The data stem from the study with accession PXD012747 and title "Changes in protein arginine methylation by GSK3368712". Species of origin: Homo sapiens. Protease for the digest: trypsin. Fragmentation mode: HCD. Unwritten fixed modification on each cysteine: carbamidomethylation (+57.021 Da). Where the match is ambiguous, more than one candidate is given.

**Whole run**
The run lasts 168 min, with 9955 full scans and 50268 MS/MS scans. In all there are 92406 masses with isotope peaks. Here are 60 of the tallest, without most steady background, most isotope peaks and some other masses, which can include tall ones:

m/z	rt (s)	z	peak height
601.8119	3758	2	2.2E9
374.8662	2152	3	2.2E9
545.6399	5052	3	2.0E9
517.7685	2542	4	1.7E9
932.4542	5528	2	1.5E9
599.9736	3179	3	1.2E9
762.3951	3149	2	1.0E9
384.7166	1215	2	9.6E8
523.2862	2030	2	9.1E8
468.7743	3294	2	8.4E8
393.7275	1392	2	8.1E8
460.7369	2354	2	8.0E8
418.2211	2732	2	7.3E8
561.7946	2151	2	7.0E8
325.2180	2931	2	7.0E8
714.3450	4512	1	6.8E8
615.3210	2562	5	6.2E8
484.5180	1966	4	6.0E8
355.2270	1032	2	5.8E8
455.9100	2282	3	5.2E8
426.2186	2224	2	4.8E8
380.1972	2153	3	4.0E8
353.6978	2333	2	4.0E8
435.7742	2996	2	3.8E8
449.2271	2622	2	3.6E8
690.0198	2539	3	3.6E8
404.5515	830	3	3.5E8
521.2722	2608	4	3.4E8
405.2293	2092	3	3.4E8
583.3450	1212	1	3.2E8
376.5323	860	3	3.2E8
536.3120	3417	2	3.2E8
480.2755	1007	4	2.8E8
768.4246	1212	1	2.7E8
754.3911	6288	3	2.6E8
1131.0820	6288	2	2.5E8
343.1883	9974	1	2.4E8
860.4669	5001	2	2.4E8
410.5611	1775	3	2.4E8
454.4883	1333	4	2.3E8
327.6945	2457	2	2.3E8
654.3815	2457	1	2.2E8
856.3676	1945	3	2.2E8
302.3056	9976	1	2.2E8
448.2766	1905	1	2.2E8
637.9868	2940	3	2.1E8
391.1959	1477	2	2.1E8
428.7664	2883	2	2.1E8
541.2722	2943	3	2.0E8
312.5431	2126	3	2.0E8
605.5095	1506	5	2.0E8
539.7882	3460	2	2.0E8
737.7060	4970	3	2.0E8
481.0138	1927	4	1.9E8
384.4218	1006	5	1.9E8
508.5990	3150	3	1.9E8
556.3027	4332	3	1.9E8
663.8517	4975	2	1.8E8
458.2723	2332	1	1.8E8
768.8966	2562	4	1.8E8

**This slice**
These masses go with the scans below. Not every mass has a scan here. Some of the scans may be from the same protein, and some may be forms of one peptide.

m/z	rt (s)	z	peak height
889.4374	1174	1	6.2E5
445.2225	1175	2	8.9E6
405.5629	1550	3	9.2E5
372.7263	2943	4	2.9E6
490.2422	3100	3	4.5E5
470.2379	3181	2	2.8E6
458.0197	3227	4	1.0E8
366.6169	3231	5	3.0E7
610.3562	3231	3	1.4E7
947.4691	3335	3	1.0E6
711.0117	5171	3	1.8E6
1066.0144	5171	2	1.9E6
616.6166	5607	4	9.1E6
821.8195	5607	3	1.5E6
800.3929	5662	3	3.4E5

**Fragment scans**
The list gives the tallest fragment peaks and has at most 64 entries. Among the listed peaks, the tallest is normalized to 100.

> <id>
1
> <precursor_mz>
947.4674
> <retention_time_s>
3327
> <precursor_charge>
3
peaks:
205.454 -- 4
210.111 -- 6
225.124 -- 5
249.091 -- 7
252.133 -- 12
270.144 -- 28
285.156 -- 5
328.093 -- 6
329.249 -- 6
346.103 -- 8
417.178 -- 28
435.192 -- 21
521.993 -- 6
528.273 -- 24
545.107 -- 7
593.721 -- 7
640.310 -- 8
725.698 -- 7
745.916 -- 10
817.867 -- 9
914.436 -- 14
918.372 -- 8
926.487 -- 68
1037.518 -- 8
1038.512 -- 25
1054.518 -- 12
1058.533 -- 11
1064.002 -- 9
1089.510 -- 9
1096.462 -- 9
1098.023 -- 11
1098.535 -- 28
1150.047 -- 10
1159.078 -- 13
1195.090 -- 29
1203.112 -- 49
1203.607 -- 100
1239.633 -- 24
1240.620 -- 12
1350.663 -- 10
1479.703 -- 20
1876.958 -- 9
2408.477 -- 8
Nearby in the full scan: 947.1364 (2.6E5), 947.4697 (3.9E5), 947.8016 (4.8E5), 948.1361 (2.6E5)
Sequence: VSTM[Oxidation]PLSTSSHSLQQGQQPTSLHTTVA as its M+1 isotope
ID confidence: about even, 60%
Close rivals: another sequence or form, about even, 40%
Protein: CCR4-NOT transcription complex subunit 4 (CNOT4, O95628), if the peptide is right
Ions assigned:
- y5, 528.273
- y9, 926.487
- y12, 1239.633
- y20(2+), 1054.518
- y21(2+), 1098.023
- y23(2+), 1203.112
- b4, 435.192
- y10-17, 1037.518
- y13-17, 1350.663
- y21-17(2+), 1089.510
- b3-18, 270.144
- b4-18, 417.178
- internal TM[Oxidation], 249.091
- y10-17 iso1, 1038.512
- y23(2+) iso1, 1203.607

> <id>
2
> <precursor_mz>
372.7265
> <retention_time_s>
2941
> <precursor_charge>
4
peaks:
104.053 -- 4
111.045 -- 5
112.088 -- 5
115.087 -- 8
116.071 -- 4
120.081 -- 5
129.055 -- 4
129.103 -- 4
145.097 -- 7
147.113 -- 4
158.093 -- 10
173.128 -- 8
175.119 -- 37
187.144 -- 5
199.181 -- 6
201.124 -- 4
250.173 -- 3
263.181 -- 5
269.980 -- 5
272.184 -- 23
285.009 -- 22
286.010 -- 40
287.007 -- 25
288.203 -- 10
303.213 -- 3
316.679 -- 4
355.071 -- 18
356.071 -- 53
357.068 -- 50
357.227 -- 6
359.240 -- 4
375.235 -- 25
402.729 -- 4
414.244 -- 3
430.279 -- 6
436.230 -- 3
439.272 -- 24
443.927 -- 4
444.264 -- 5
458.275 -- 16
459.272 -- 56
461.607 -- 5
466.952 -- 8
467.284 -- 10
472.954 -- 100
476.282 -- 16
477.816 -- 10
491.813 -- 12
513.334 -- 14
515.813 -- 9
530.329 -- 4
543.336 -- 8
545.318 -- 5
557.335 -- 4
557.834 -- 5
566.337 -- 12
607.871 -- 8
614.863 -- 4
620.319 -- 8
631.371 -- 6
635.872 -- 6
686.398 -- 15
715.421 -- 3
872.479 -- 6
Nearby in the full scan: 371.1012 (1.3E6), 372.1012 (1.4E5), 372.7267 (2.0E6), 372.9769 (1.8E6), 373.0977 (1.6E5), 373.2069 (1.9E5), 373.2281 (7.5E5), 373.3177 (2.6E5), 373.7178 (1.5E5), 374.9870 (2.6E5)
Sequence: ATR[Dimethyl]TLLR[Dimethyl]GGMSLR
ID confidence: more likely than not, 75%
Close rivals: another sequence or form, less likely, 25%
Protein: Chromatin target of PRMT1 protein (CHTOP, Q9Y3Y2), if the peptide is right
Ions assigned:
- y1, 175.119
- y2, 288.203
- y3, 375.235
- y6, 620.319
- y7(2+), 402.729
- y8(2+), 459.272
- y9(2+), 515.813
- y10(2+), 566.337
- y11(3+), 439.272
- y12(3+), 472.954
- b3, 357.227
- b4, 458.275
- b9(2+), 491.813
- b10(2+), 557.335
- y1-17, 158.093
- a2, 145.097
- a4, 430.279
- internal SL-28, 173.128
- internal SL, 201.124
- Imm-M, 104.053
- Imm-R-17, 112.088
- b10(2+) iso1, 557.834

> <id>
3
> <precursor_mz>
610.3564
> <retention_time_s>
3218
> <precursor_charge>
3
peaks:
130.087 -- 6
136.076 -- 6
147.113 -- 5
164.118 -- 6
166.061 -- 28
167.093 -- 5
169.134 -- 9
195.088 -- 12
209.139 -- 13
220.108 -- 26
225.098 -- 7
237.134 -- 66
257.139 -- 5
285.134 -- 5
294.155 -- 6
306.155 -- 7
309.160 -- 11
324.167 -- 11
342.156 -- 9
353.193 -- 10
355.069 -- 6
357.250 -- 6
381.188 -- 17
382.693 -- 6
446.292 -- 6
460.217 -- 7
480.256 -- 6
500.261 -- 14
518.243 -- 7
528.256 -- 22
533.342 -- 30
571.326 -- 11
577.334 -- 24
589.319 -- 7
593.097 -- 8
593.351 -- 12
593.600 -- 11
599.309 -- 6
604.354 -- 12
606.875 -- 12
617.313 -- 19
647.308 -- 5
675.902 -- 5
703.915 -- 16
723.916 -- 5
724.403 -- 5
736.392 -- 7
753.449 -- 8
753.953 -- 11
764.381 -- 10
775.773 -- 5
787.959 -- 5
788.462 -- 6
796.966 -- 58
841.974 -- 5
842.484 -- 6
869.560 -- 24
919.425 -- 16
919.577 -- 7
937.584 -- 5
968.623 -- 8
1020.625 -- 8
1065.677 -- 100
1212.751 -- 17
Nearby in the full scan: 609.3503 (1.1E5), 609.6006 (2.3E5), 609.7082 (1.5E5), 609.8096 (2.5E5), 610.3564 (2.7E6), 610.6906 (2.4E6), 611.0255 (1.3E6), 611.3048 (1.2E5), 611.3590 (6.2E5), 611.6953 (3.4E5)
Sequence: VHSVGHFPVSIR[Dimethyl]QPLK
ID confidence: highly likely, 85%
Close rivals: another sequence or form, less likely, 15%
Protein: SLAIN motif-containing protein 1 (SLAIN1, Q8ND83)
Ions assigned:
- y1, 147.113
- y3, 357.250
- y7, 869.560
- y8, 968.623
- y9, 1065.677
- y9(2+), 533.342
- y10, 1212.751
- y10(2+), 606.875
- y12(2+), 703.915
- y13(2+), 753.449
- y14(2+), 796.966
- y15(3+), 577.334
- b2, 237.134
- b3, 324.167
- b5, 480.256
- b6, 617.313
- b6(2+), 309.160
- b7, 764.381
- b7(2+), 382.693
- b15(2+), 841.974
- y1-17, 130.087
- y14-18(2+), 787.959
- b3-18, 306.155
- b6-18, 599.309
- a2, 209.139
- a6, 589.319
- a7, 736.392
- precursor-18(3+), 604.354
- internal GH-28, 167.093
- internal GH, 195.088
- internal HS, 225.098
- internal HF-28, 257.139
- internal HF, 285.134
- internal VGH, 294.155
- internal GHF, 342.156
- internal HSVG, 381.188
- y13(2+) iso1, 753.953
- y14-18(2+) iso1, 788.462

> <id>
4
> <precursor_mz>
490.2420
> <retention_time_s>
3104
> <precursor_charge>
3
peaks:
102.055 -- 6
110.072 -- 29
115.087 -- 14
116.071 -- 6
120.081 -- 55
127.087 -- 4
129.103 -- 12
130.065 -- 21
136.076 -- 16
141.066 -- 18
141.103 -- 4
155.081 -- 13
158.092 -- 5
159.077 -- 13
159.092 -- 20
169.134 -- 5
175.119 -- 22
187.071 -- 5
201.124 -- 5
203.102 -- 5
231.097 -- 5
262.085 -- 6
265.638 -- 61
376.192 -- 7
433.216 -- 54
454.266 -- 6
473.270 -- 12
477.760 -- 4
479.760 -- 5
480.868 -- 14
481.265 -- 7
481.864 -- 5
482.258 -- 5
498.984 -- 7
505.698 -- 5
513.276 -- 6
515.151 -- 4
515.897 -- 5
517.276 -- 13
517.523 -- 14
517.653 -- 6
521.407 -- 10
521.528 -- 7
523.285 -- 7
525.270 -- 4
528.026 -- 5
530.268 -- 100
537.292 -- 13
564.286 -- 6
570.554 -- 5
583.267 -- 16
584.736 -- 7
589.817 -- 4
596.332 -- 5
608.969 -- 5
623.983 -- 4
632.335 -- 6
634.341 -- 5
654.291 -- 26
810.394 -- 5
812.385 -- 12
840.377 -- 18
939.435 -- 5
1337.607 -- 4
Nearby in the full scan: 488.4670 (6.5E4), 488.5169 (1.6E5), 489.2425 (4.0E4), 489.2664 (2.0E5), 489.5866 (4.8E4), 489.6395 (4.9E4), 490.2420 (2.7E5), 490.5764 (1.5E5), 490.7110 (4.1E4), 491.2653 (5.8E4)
Sequence: TCLHAAWVPGSGGR
ID confidence: almost certain, 99%
Protein: ATP-dependent DNA helicase Q4 (RECQL4, O94761)
Ions assigned:
- y1, 175.119
- y4, 376.192
- y5, 433.216
- y6, 530.268
- y6(2+), 265.638
- b2, 262.085
- b5, 583.267
- b6, 654.291
- b7, 840.377
- b8, 939.435
- y1-17, 158.092
- a7, 812.385
- internal PG-28, 127.087
- internal PG, 155.081
- Imm-H, 110.072
- Imm-W, 159.092

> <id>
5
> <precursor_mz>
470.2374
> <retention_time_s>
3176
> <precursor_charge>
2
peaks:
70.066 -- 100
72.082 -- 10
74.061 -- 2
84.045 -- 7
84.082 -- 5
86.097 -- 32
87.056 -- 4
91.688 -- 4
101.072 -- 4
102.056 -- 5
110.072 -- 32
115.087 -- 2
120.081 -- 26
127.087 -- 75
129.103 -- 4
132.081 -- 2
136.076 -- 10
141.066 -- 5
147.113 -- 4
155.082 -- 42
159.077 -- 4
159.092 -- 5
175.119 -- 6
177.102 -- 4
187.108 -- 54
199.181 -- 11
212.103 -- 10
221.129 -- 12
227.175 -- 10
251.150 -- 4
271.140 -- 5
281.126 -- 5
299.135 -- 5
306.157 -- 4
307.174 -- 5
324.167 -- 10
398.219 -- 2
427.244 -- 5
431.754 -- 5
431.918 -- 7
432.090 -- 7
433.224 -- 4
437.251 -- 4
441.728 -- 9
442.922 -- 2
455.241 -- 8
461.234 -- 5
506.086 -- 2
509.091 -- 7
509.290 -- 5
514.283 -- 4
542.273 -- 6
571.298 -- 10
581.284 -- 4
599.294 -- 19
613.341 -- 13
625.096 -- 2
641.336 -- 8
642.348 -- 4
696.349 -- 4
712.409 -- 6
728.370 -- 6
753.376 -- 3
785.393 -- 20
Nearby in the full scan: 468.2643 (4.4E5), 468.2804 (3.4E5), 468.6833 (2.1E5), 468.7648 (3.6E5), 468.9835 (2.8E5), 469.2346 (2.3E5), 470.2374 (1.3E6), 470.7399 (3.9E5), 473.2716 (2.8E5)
Sequence: GPGSGFLHPA
ID confidence: almost certain, 99%
Protein: CCR4-NOT transcription complex subunit 4 (CNOT4, O95628)
Ions assigned:
- y2, 187.108
- y3, 324.167
- y4, 437.251
- y6, 641.336
- y7, 728.370
- y8, 785.393
- y9(2+), 441.728
- b2, 155.082
- b3, 212.103
- b4, 299.135
- b8, 753.376
- y3-18, 306.157
- b4-18, 281.126
- a2, 127.087
- a4, 271.140
- precursor-18(2+), 461.234
- internal LH, 251.150
- internal FLH, 398.219
- internal GFLH, 455.241
- Imm-P, 70.066
- Imm-L/I, 86.097
- Imm-H, 110.072
- Imm-F, 120.081

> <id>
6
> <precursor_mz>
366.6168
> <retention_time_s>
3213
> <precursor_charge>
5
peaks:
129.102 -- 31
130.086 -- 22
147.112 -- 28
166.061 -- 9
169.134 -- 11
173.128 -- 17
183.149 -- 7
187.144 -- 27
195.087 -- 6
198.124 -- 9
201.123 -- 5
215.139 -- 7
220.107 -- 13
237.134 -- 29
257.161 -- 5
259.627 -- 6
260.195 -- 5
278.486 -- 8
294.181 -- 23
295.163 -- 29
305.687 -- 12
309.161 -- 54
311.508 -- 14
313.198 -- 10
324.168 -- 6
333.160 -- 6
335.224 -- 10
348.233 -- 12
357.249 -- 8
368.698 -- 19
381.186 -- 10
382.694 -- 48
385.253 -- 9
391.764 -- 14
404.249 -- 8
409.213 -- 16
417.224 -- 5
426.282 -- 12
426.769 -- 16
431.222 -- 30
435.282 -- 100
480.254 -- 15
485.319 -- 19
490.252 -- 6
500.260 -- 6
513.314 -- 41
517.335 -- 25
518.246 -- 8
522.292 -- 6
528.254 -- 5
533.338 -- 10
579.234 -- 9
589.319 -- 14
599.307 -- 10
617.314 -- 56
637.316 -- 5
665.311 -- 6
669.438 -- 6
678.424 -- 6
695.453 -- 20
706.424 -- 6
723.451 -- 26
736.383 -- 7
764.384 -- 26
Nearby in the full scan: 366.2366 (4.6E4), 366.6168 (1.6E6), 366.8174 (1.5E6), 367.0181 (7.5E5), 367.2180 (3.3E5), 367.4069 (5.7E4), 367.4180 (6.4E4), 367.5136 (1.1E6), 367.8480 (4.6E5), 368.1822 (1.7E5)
The same neutral mass as scan 3, in a different charge state and at about the same time. Recurring here: that scan's b5, b6, b6(2+), b7, b7(2+), y1, y3 and y9(2+).
Sequence: VHSVGHFPVSIR[Dimethyl]QPLK
ID confidence: highly likely, 85%
Close rivals: another sequence or form, less likely, 15%
Protein: SLAIN motif-containing protein 1 (SLAIN1, Q8ND83)
Ions assigned:
- y1, 147.112
- y2, 260.195
- y3, 357.249
- y5, 669.438
- y5(2+), 335.224
- y6(2+), 391.764
- y7(2+), 435.282
- y9(2+), 533.338
- b2, 237.134
- b3, 324.168
- b5, 480.254
- b6, 617.314
- b6(2+), 309.161
- b7, 764.384
- b7(2+), 382.694
- b8(2+), 431.222
- y1-18, 129.102
- y1-17, 130.086
- y7-17(2+), 426.769
- b6-18, 599.307
- a6, 589.319
- a7, 736.383
- internal SI-28, 173.128
- internal GH, 195.087
- internal SI, 201.123
- internal R[Dimethyl]Q, 313.198
- internal HSVG, 381.186
- internal SIR[Dimethyl], 385.253
- internal IR[Dimethyl]Q, 426.282
- internal SIR[Dimethyl]Q, 513.314

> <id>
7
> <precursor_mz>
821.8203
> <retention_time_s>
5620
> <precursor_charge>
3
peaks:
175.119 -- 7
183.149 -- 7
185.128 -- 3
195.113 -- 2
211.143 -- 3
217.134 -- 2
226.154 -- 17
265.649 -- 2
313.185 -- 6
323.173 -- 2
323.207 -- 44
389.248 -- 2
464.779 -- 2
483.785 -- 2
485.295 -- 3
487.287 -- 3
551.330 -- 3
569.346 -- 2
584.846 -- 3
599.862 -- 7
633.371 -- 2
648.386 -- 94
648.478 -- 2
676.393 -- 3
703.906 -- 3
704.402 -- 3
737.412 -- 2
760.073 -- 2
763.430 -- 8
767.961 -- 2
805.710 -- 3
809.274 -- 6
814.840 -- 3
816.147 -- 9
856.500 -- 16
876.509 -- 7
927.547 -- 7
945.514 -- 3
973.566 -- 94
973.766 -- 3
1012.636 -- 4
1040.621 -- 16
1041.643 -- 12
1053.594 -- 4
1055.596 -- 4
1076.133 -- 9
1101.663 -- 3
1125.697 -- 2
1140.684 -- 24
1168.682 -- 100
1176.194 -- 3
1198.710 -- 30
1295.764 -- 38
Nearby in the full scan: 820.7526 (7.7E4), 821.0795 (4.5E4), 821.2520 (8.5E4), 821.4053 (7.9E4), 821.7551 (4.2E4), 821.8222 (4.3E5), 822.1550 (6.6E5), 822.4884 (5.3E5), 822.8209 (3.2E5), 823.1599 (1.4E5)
Sequence: IAQPVR[Dimethyl]SFLQPPKPLSSLSTLR
ID confidence: more likely than not, 80%
Close rivals: another sequence or form, less likely, 20%
Protein: SLAIN motif-containing protein 1 (SLAIN1, Q8ND83), if the peptide is right
Ions assigned:
- y1, 175.119
- y3, 389.248
- y6, 676.393
- y7, 763.430
- y8, 876.509
- y9, 973.566
- y9(2+), 487.287
- y10, 1101.663
- y10(2+), 551.330
- y11, 1198.710
- y11(2+), 599.862
- y12, 1295.764
- y12(2+), 648.386
- y19(2+), 1076.133
- b2, 185.128
- b3, 313.185
- b8, 927.547
- b9, 1040.621
- b10, 1168.682
- b10(2+), 584.846
- b11(2+), 633.371
- y13-17(2+), 703.906
- a10, 1140.684
- precursor-17(3+), 816.147
- internal PL-28, 183.149
- internal PP, 195.113
- internal PL, 211.143
- internal PK, 226.154
- internal QPP, 323.173
- internal PPK, 323.207
- y13-17(2+) iso1, 704.402

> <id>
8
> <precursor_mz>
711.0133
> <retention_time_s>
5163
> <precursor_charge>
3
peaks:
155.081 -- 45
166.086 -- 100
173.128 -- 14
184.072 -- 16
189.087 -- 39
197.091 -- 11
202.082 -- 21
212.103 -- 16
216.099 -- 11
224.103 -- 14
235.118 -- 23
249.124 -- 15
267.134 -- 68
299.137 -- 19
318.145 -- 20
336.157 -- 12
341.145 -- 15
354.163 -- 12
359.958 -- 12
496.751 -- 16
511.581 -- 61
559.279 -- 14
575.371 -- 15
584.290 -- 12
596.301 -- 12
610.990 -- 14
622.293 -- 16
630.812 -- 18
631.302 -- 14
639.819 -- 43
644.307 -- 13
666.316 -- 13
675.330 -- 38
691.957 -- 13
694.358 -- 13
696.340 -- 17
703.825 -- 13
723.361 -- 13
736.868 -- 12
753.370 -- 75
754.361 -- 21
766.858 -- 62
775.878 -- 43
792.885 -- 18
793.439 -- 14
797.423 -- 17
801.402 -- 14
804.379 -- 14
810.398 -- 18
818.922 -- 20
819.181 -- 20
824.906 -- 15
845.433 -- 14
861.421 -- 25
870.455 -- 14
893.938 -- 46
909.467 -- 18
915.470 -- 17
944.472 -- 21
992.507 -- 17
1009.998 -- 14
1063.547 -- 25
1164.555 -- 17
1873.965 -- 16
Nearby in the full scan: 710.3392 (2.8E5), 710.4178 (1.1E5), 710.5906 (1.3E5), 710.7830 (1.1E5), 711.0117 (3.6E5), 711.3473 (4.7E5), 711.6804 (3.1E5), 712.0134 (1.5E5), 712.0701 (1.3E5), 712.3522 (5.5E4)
Against scan 5, the neutral mass is about 1191.56 Da heavier. The peaks in common include that scan's b2, b3, b4 and b8.
Sequence: GPGSGFLHPAAATNANSLNSTF
ID confidence: almost certain, 99%
Protein: CCR4-NOT transcription complex subunit 4 (CNOT4, O95628)
Ions assigned:
- y1, 166.086
- y2, 267.134
- y3, 354.163
- b2, 155.081
- b3, 212.103
- b4, 299.137
- b8, 753.370
- b11, 992.507
- b11(2+), 496.751
- b12, 1063.547
- b14(2+), 639.819
- b15(2+), 675.330
- b17(2+), 775.878
- y2-18, 249.124
- y3-18, 336.157
- b14-18(2+), 630.812
- b14-17(2+), 631.302
- b15-18(2+), 666.316
- b16-18(2+), 723.361
- b17-18(2+), 766.858
- internal NS-18, 184.072
- internal ST, 189.087
- internal NS, 202.082
- internal TN, 216.099
- internal HP, 235.118

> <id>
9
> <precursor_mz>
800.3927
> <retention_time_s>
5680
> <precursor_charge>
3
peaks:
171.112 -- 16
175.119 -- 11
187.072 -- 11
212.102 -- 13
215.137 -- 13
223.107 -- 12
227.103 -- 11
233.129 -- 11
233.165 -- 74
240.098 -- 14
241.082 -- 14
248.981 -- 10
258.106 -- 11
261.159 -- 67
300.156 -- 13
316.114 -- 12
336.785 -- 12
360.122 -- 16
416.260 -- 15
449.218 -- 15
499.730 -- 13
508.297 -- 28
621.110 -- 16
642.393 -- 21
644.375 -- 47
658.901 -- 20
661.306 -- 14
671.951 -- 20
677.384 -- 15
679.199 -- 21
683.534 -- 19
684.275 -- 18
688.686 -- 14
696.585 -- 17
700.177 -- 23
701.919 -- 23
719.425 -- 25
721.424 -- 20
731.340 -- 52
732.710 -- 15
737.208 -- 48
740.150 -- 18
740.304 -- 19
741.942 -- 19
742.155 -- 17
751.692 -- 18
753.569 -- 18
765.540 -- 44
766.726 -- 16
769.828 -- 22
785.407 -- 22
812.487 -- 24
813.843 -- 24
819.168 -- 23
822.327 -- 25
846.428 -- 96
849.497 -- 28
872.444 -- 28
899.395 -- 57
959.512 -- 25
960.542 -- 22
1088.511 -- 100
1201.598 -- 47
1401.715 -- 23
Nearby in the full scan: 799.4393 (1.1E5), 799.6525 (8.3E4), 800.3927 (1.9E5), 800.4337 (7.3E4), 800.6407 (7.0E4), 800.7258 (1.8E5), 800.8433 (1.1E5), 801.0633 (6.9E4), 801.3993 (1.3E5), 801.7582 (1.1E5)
Sequence: TPEQCPSVVSLLSESYNPHVR
ID confidence: highly likely, 90%
Protein: 26S proteasome non-ATPase regulatory subunit 1 (PSMD1, Q99460)
Ions assigned:
- y1, 175.119
- y4, 508.297
- y6, 785.407
- y7, 872.444
- y9, 1088.511
- y10, 1201.598
- y12, 1401.715
- b8, 899.395
- a2, 171.112
- a3, 300.156

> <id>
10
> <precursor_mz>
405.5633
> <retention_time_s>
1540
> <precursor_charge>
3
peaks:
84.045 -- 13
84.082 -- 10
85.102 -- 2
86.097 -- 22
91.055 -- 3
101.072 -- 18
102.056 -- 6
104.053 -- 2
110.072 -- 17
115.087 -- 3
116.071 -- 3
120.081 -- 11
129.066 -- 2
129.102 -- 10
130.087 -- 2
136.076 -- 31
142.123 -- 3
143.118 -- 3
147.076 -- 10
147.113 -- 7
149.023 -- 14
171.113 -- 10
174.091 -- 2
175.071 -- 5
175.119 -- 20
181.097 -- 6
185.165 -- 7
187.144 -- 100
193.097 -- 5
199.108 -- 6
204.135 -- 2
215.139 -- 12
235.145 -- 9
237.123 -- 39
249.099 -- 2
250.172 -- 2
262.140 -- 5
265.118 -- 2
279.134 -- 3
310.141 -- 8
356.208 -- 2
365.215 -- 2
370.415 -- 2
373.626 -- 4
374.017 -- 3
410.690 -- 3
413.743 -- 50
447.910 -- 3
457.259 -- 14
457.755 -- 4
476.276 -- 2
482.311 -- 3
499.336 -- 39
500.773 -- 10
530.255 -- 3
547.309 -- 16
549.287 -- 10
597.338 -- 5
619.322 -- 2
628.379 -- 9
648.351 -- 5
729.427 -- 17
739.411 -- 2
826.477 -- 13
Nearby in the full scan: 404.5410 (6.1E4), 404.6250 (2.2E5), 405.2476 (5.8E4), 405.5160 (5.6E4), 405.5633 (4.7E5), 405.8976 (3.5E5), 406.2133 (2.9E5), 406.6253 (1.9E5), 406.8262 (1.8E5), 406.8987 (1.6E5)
Sequence: TLSSPTEPVKR
ID confidence: almost certain, 99%
Protein: Proteasome subunit beta type-10 (PSMB10, P40306)
Ions assigned:
- y1, 175.119
- y4, 499.336
- y4(2+), 250.172
- y5, 628.379
- y6, 729.427
- y6(2+), 365.215
- y7, 826.477
- y7(2+), 413.743
- y8(2+), 457.259
- y9(2+), 500.773
- b2, 215.139
- y4-17, 482.311
- y6-18(2+), 356.208
- a2, 187.144
- internal SS-28, 147.076
- internal PT-28, 171.113
- internal SS, 175.071
- internal PT-18, 181.097
- internal PT, 199.108
- Imm-E-18, 84.045
- Imm-K-17, 84.082
- Imm-L/I, 86.097
- Imm-E, 102.056

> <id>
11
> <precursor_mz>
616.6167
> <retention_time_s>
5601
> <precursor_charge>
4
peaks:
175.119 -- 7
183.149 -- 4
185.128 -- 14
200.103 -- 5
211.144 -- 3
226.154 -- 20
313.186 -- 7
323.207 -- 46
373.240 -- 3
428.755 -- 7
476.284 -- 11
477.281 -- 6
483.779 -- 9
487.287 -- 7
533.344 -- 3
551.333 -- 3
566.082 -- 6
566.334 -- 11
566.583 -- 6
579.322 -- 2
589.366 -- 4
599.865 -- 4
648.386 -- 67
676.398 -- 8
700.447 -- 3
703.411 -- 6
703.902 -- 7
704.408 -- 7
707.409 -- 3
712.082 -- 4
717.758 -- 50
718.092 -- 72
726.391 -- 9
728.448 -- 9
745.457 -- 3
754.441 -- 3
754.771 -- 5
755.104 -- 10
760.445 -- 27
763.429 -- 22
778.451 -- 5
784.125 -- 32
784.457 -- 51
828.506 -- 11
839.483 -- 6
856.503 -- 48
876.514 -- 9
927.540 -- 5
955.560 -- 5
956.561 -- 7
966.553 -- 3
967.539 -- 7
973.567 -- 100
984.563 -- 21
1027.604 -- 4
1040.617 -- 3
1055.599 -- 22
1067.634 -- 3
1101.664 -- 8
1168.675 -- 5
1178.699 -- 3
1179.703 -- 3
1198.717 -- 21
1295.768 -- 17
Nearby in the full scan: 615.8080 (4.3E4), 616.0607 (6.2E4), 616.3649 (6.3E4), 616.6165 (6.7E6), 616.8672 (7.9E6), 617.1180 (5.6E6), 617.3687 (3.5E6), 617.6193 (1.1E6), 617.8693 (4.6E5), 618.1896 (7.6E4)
Sequence: IAQPVR[Dimethyl]SFLQPPKPLSSLSTLR
ID confidence: highly likely, 85%
Close rivals: another sequence or form, less likely, 15%
Protein: SLAIN motif-containing protein 1 (SLAIN1, Q8ND83)
Ions assigned:
- y1, 175.119
- y4, 476.284
- y5, 589.366
- y6, 676.398
- y7, 763.429
- y8, 876.514
- y9, 973.567
- y9(2+), 487.287
- y10, 1101.664
- y10(2+), 551.333
- y11, 1198.717
- y11(2+), 599.865
- y12, 1295.768
- y12(2+), 648.386
- y18(2+), 1027.604
- y19(3+), 717.758
- y20(3+), 760.445
- y21(3+), 784.125
- b2, 185.128
- b3, 313.186
- b8, 927.540
- b9, 1040.617
- b10, 1168.675
- y9-18, 955.560
- y13-18(2+), 703.411
- y13-17(2+), 703.902
- internal PL-28, 183.149
- internal AQ, 200.103
- internal PL, 211.144
- internal PK, 226.154
- internal PPK, 323.207
- internal PPKPL, 533.344
- internal PVR[Dimethyl]SFL, 728.448
- y13-17(2+) iso1, 704.408
- y19(3+) iso1, 718.092
- y21(3+) iso1, 784.457

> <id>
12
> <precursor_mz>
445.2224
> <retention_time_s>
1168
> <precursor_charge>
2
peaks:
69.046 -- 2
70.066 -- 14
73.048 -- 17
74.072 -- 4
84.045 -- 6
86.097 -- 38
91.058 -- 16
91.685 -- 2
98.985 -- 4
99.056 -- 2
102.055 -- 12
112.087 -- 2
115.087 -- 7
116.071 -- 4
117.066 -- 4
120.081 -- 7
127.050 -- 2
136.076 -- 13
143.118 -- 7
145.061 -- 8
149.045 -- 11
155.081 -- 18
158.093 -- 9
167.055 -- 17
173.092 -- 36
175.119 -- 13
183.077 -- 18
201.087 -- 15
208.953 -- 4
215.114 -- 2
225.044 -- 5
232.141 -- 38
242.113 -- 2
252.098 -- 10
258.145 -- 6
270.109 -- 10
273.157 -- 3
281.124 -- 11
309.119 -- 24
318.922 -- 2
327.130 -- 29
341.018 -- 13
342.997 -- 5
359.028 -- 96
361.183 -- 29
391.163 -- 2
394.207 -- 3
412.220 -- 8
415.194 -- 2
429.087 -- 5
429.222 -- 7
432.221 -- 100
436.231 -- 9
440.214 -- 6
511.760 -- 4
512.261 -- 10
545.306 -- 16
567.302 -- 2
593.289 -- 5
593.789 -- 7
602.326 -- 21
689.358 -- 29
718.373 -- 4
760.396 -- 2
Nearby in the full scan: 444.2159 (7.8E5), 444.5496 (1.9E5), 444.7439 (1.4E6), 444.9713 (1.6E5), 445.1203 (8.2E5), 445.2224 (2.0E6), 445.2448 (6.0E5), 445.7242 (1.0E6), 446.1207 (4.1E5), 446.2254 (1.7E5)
Sequence: EASGLAEGR
ID confidence: almost certain, 99%
Protein: BCL11 transcription factor A (BCL11A, Q9H165)
Ions assigned:
- y1, 175.119
- y2, 232.141
- y3, 361.183
- y4, 432.221
- y5, 545.306
- y5(2+), 273.157
- y6, 602.326
- y7, 689.358
- y8, 760.396
- b2, 201.087
- y1-17, 158.093
- y2-17, 215.114
- y4-17, 415.194
- b2-18, 183.077
- b3-18, 270.109
- b4-18, 327.130
- b5-18, 440.214
- a1, 102.055
- a2, 173.092
- internal SG-28, 117.066
- internal SG-18, 127.050
- internal SG, 145.061
- internal SGL, 258.145
- Imm-E-18, 84.045
- Imm-L/I, 86.097
- Imm-R-17, 112.087

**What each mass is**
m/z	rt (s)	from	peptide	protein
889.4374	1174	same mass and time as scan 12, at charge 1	EASGLAEGR	BCL11A
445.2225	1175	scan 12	EASGLAEGR	BCL11A
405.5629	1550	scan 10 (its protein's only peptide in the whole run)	TLSSPTEPVKR	PSMB10 (rests on one peptide)
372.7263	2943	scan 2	ATR[Dimethyl]TLLR[Dimethyl]GGMSLR (uncertain)	CHTOP, if the peptide is right
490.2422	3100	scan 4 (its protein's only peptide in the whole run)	TCLHAAWVPGSGGR	RECQL4 (rests on one peptide)
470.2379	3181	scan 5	GPGSGFLHPA	CNOT4
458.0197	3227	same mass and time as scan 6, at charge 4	VHSVGHFPVSIR[Dimethyl]QPLK	SLAIN1
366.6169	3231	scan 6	VHSVGHFPVSIR[Dimethyl]QPLK	SLAIN1
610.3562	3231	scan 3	VHSVGHFPVSIR[Dimethyl]QPLK	SLAIN1
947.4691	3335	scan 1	VSTM[Oxidation]PLSTSSHSLQQGQQPTSLHTTVA as its M+1 isotope (uncertain)	CNOT4, if the peptide is right
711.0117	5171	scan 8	GPGSGFLHPAAATNANSLNSTF	CNOT4
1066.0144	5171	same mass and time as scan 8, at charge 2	GPGSGFLHPAAATNANSLNSTF	CNOT4
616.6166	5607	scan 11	IAQPVR[Dimethyl]SFLQPPKPLSSLSTLR	SLAIN1
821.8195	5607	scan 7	IAQPVR[Dimethyl]SFLQPPKPLSSLSTLR (uncertain)	SLAIN1, if the peptide is right
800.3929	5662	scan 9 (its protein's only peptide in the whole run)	TPEQCPSVVSLLSESYNPHVR	PSMD1 (rests on one peptide)

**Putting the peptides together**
- Scans 3, 6 and 11: 2 peptides of SLAIN motif-containing protein 1 (SLAIN1, Q8ND83). These scans cover residues 460-475 and 538-559 of its 568 residues. Scan 7 may belong here too.
- Scans 5 and 8: 2 peptides of CCR4-NOT transcription complex subunit 4 (CNOT4, O95628). These scans cover residues 448-469 of its 575 residues. Scan 1 may belong here too.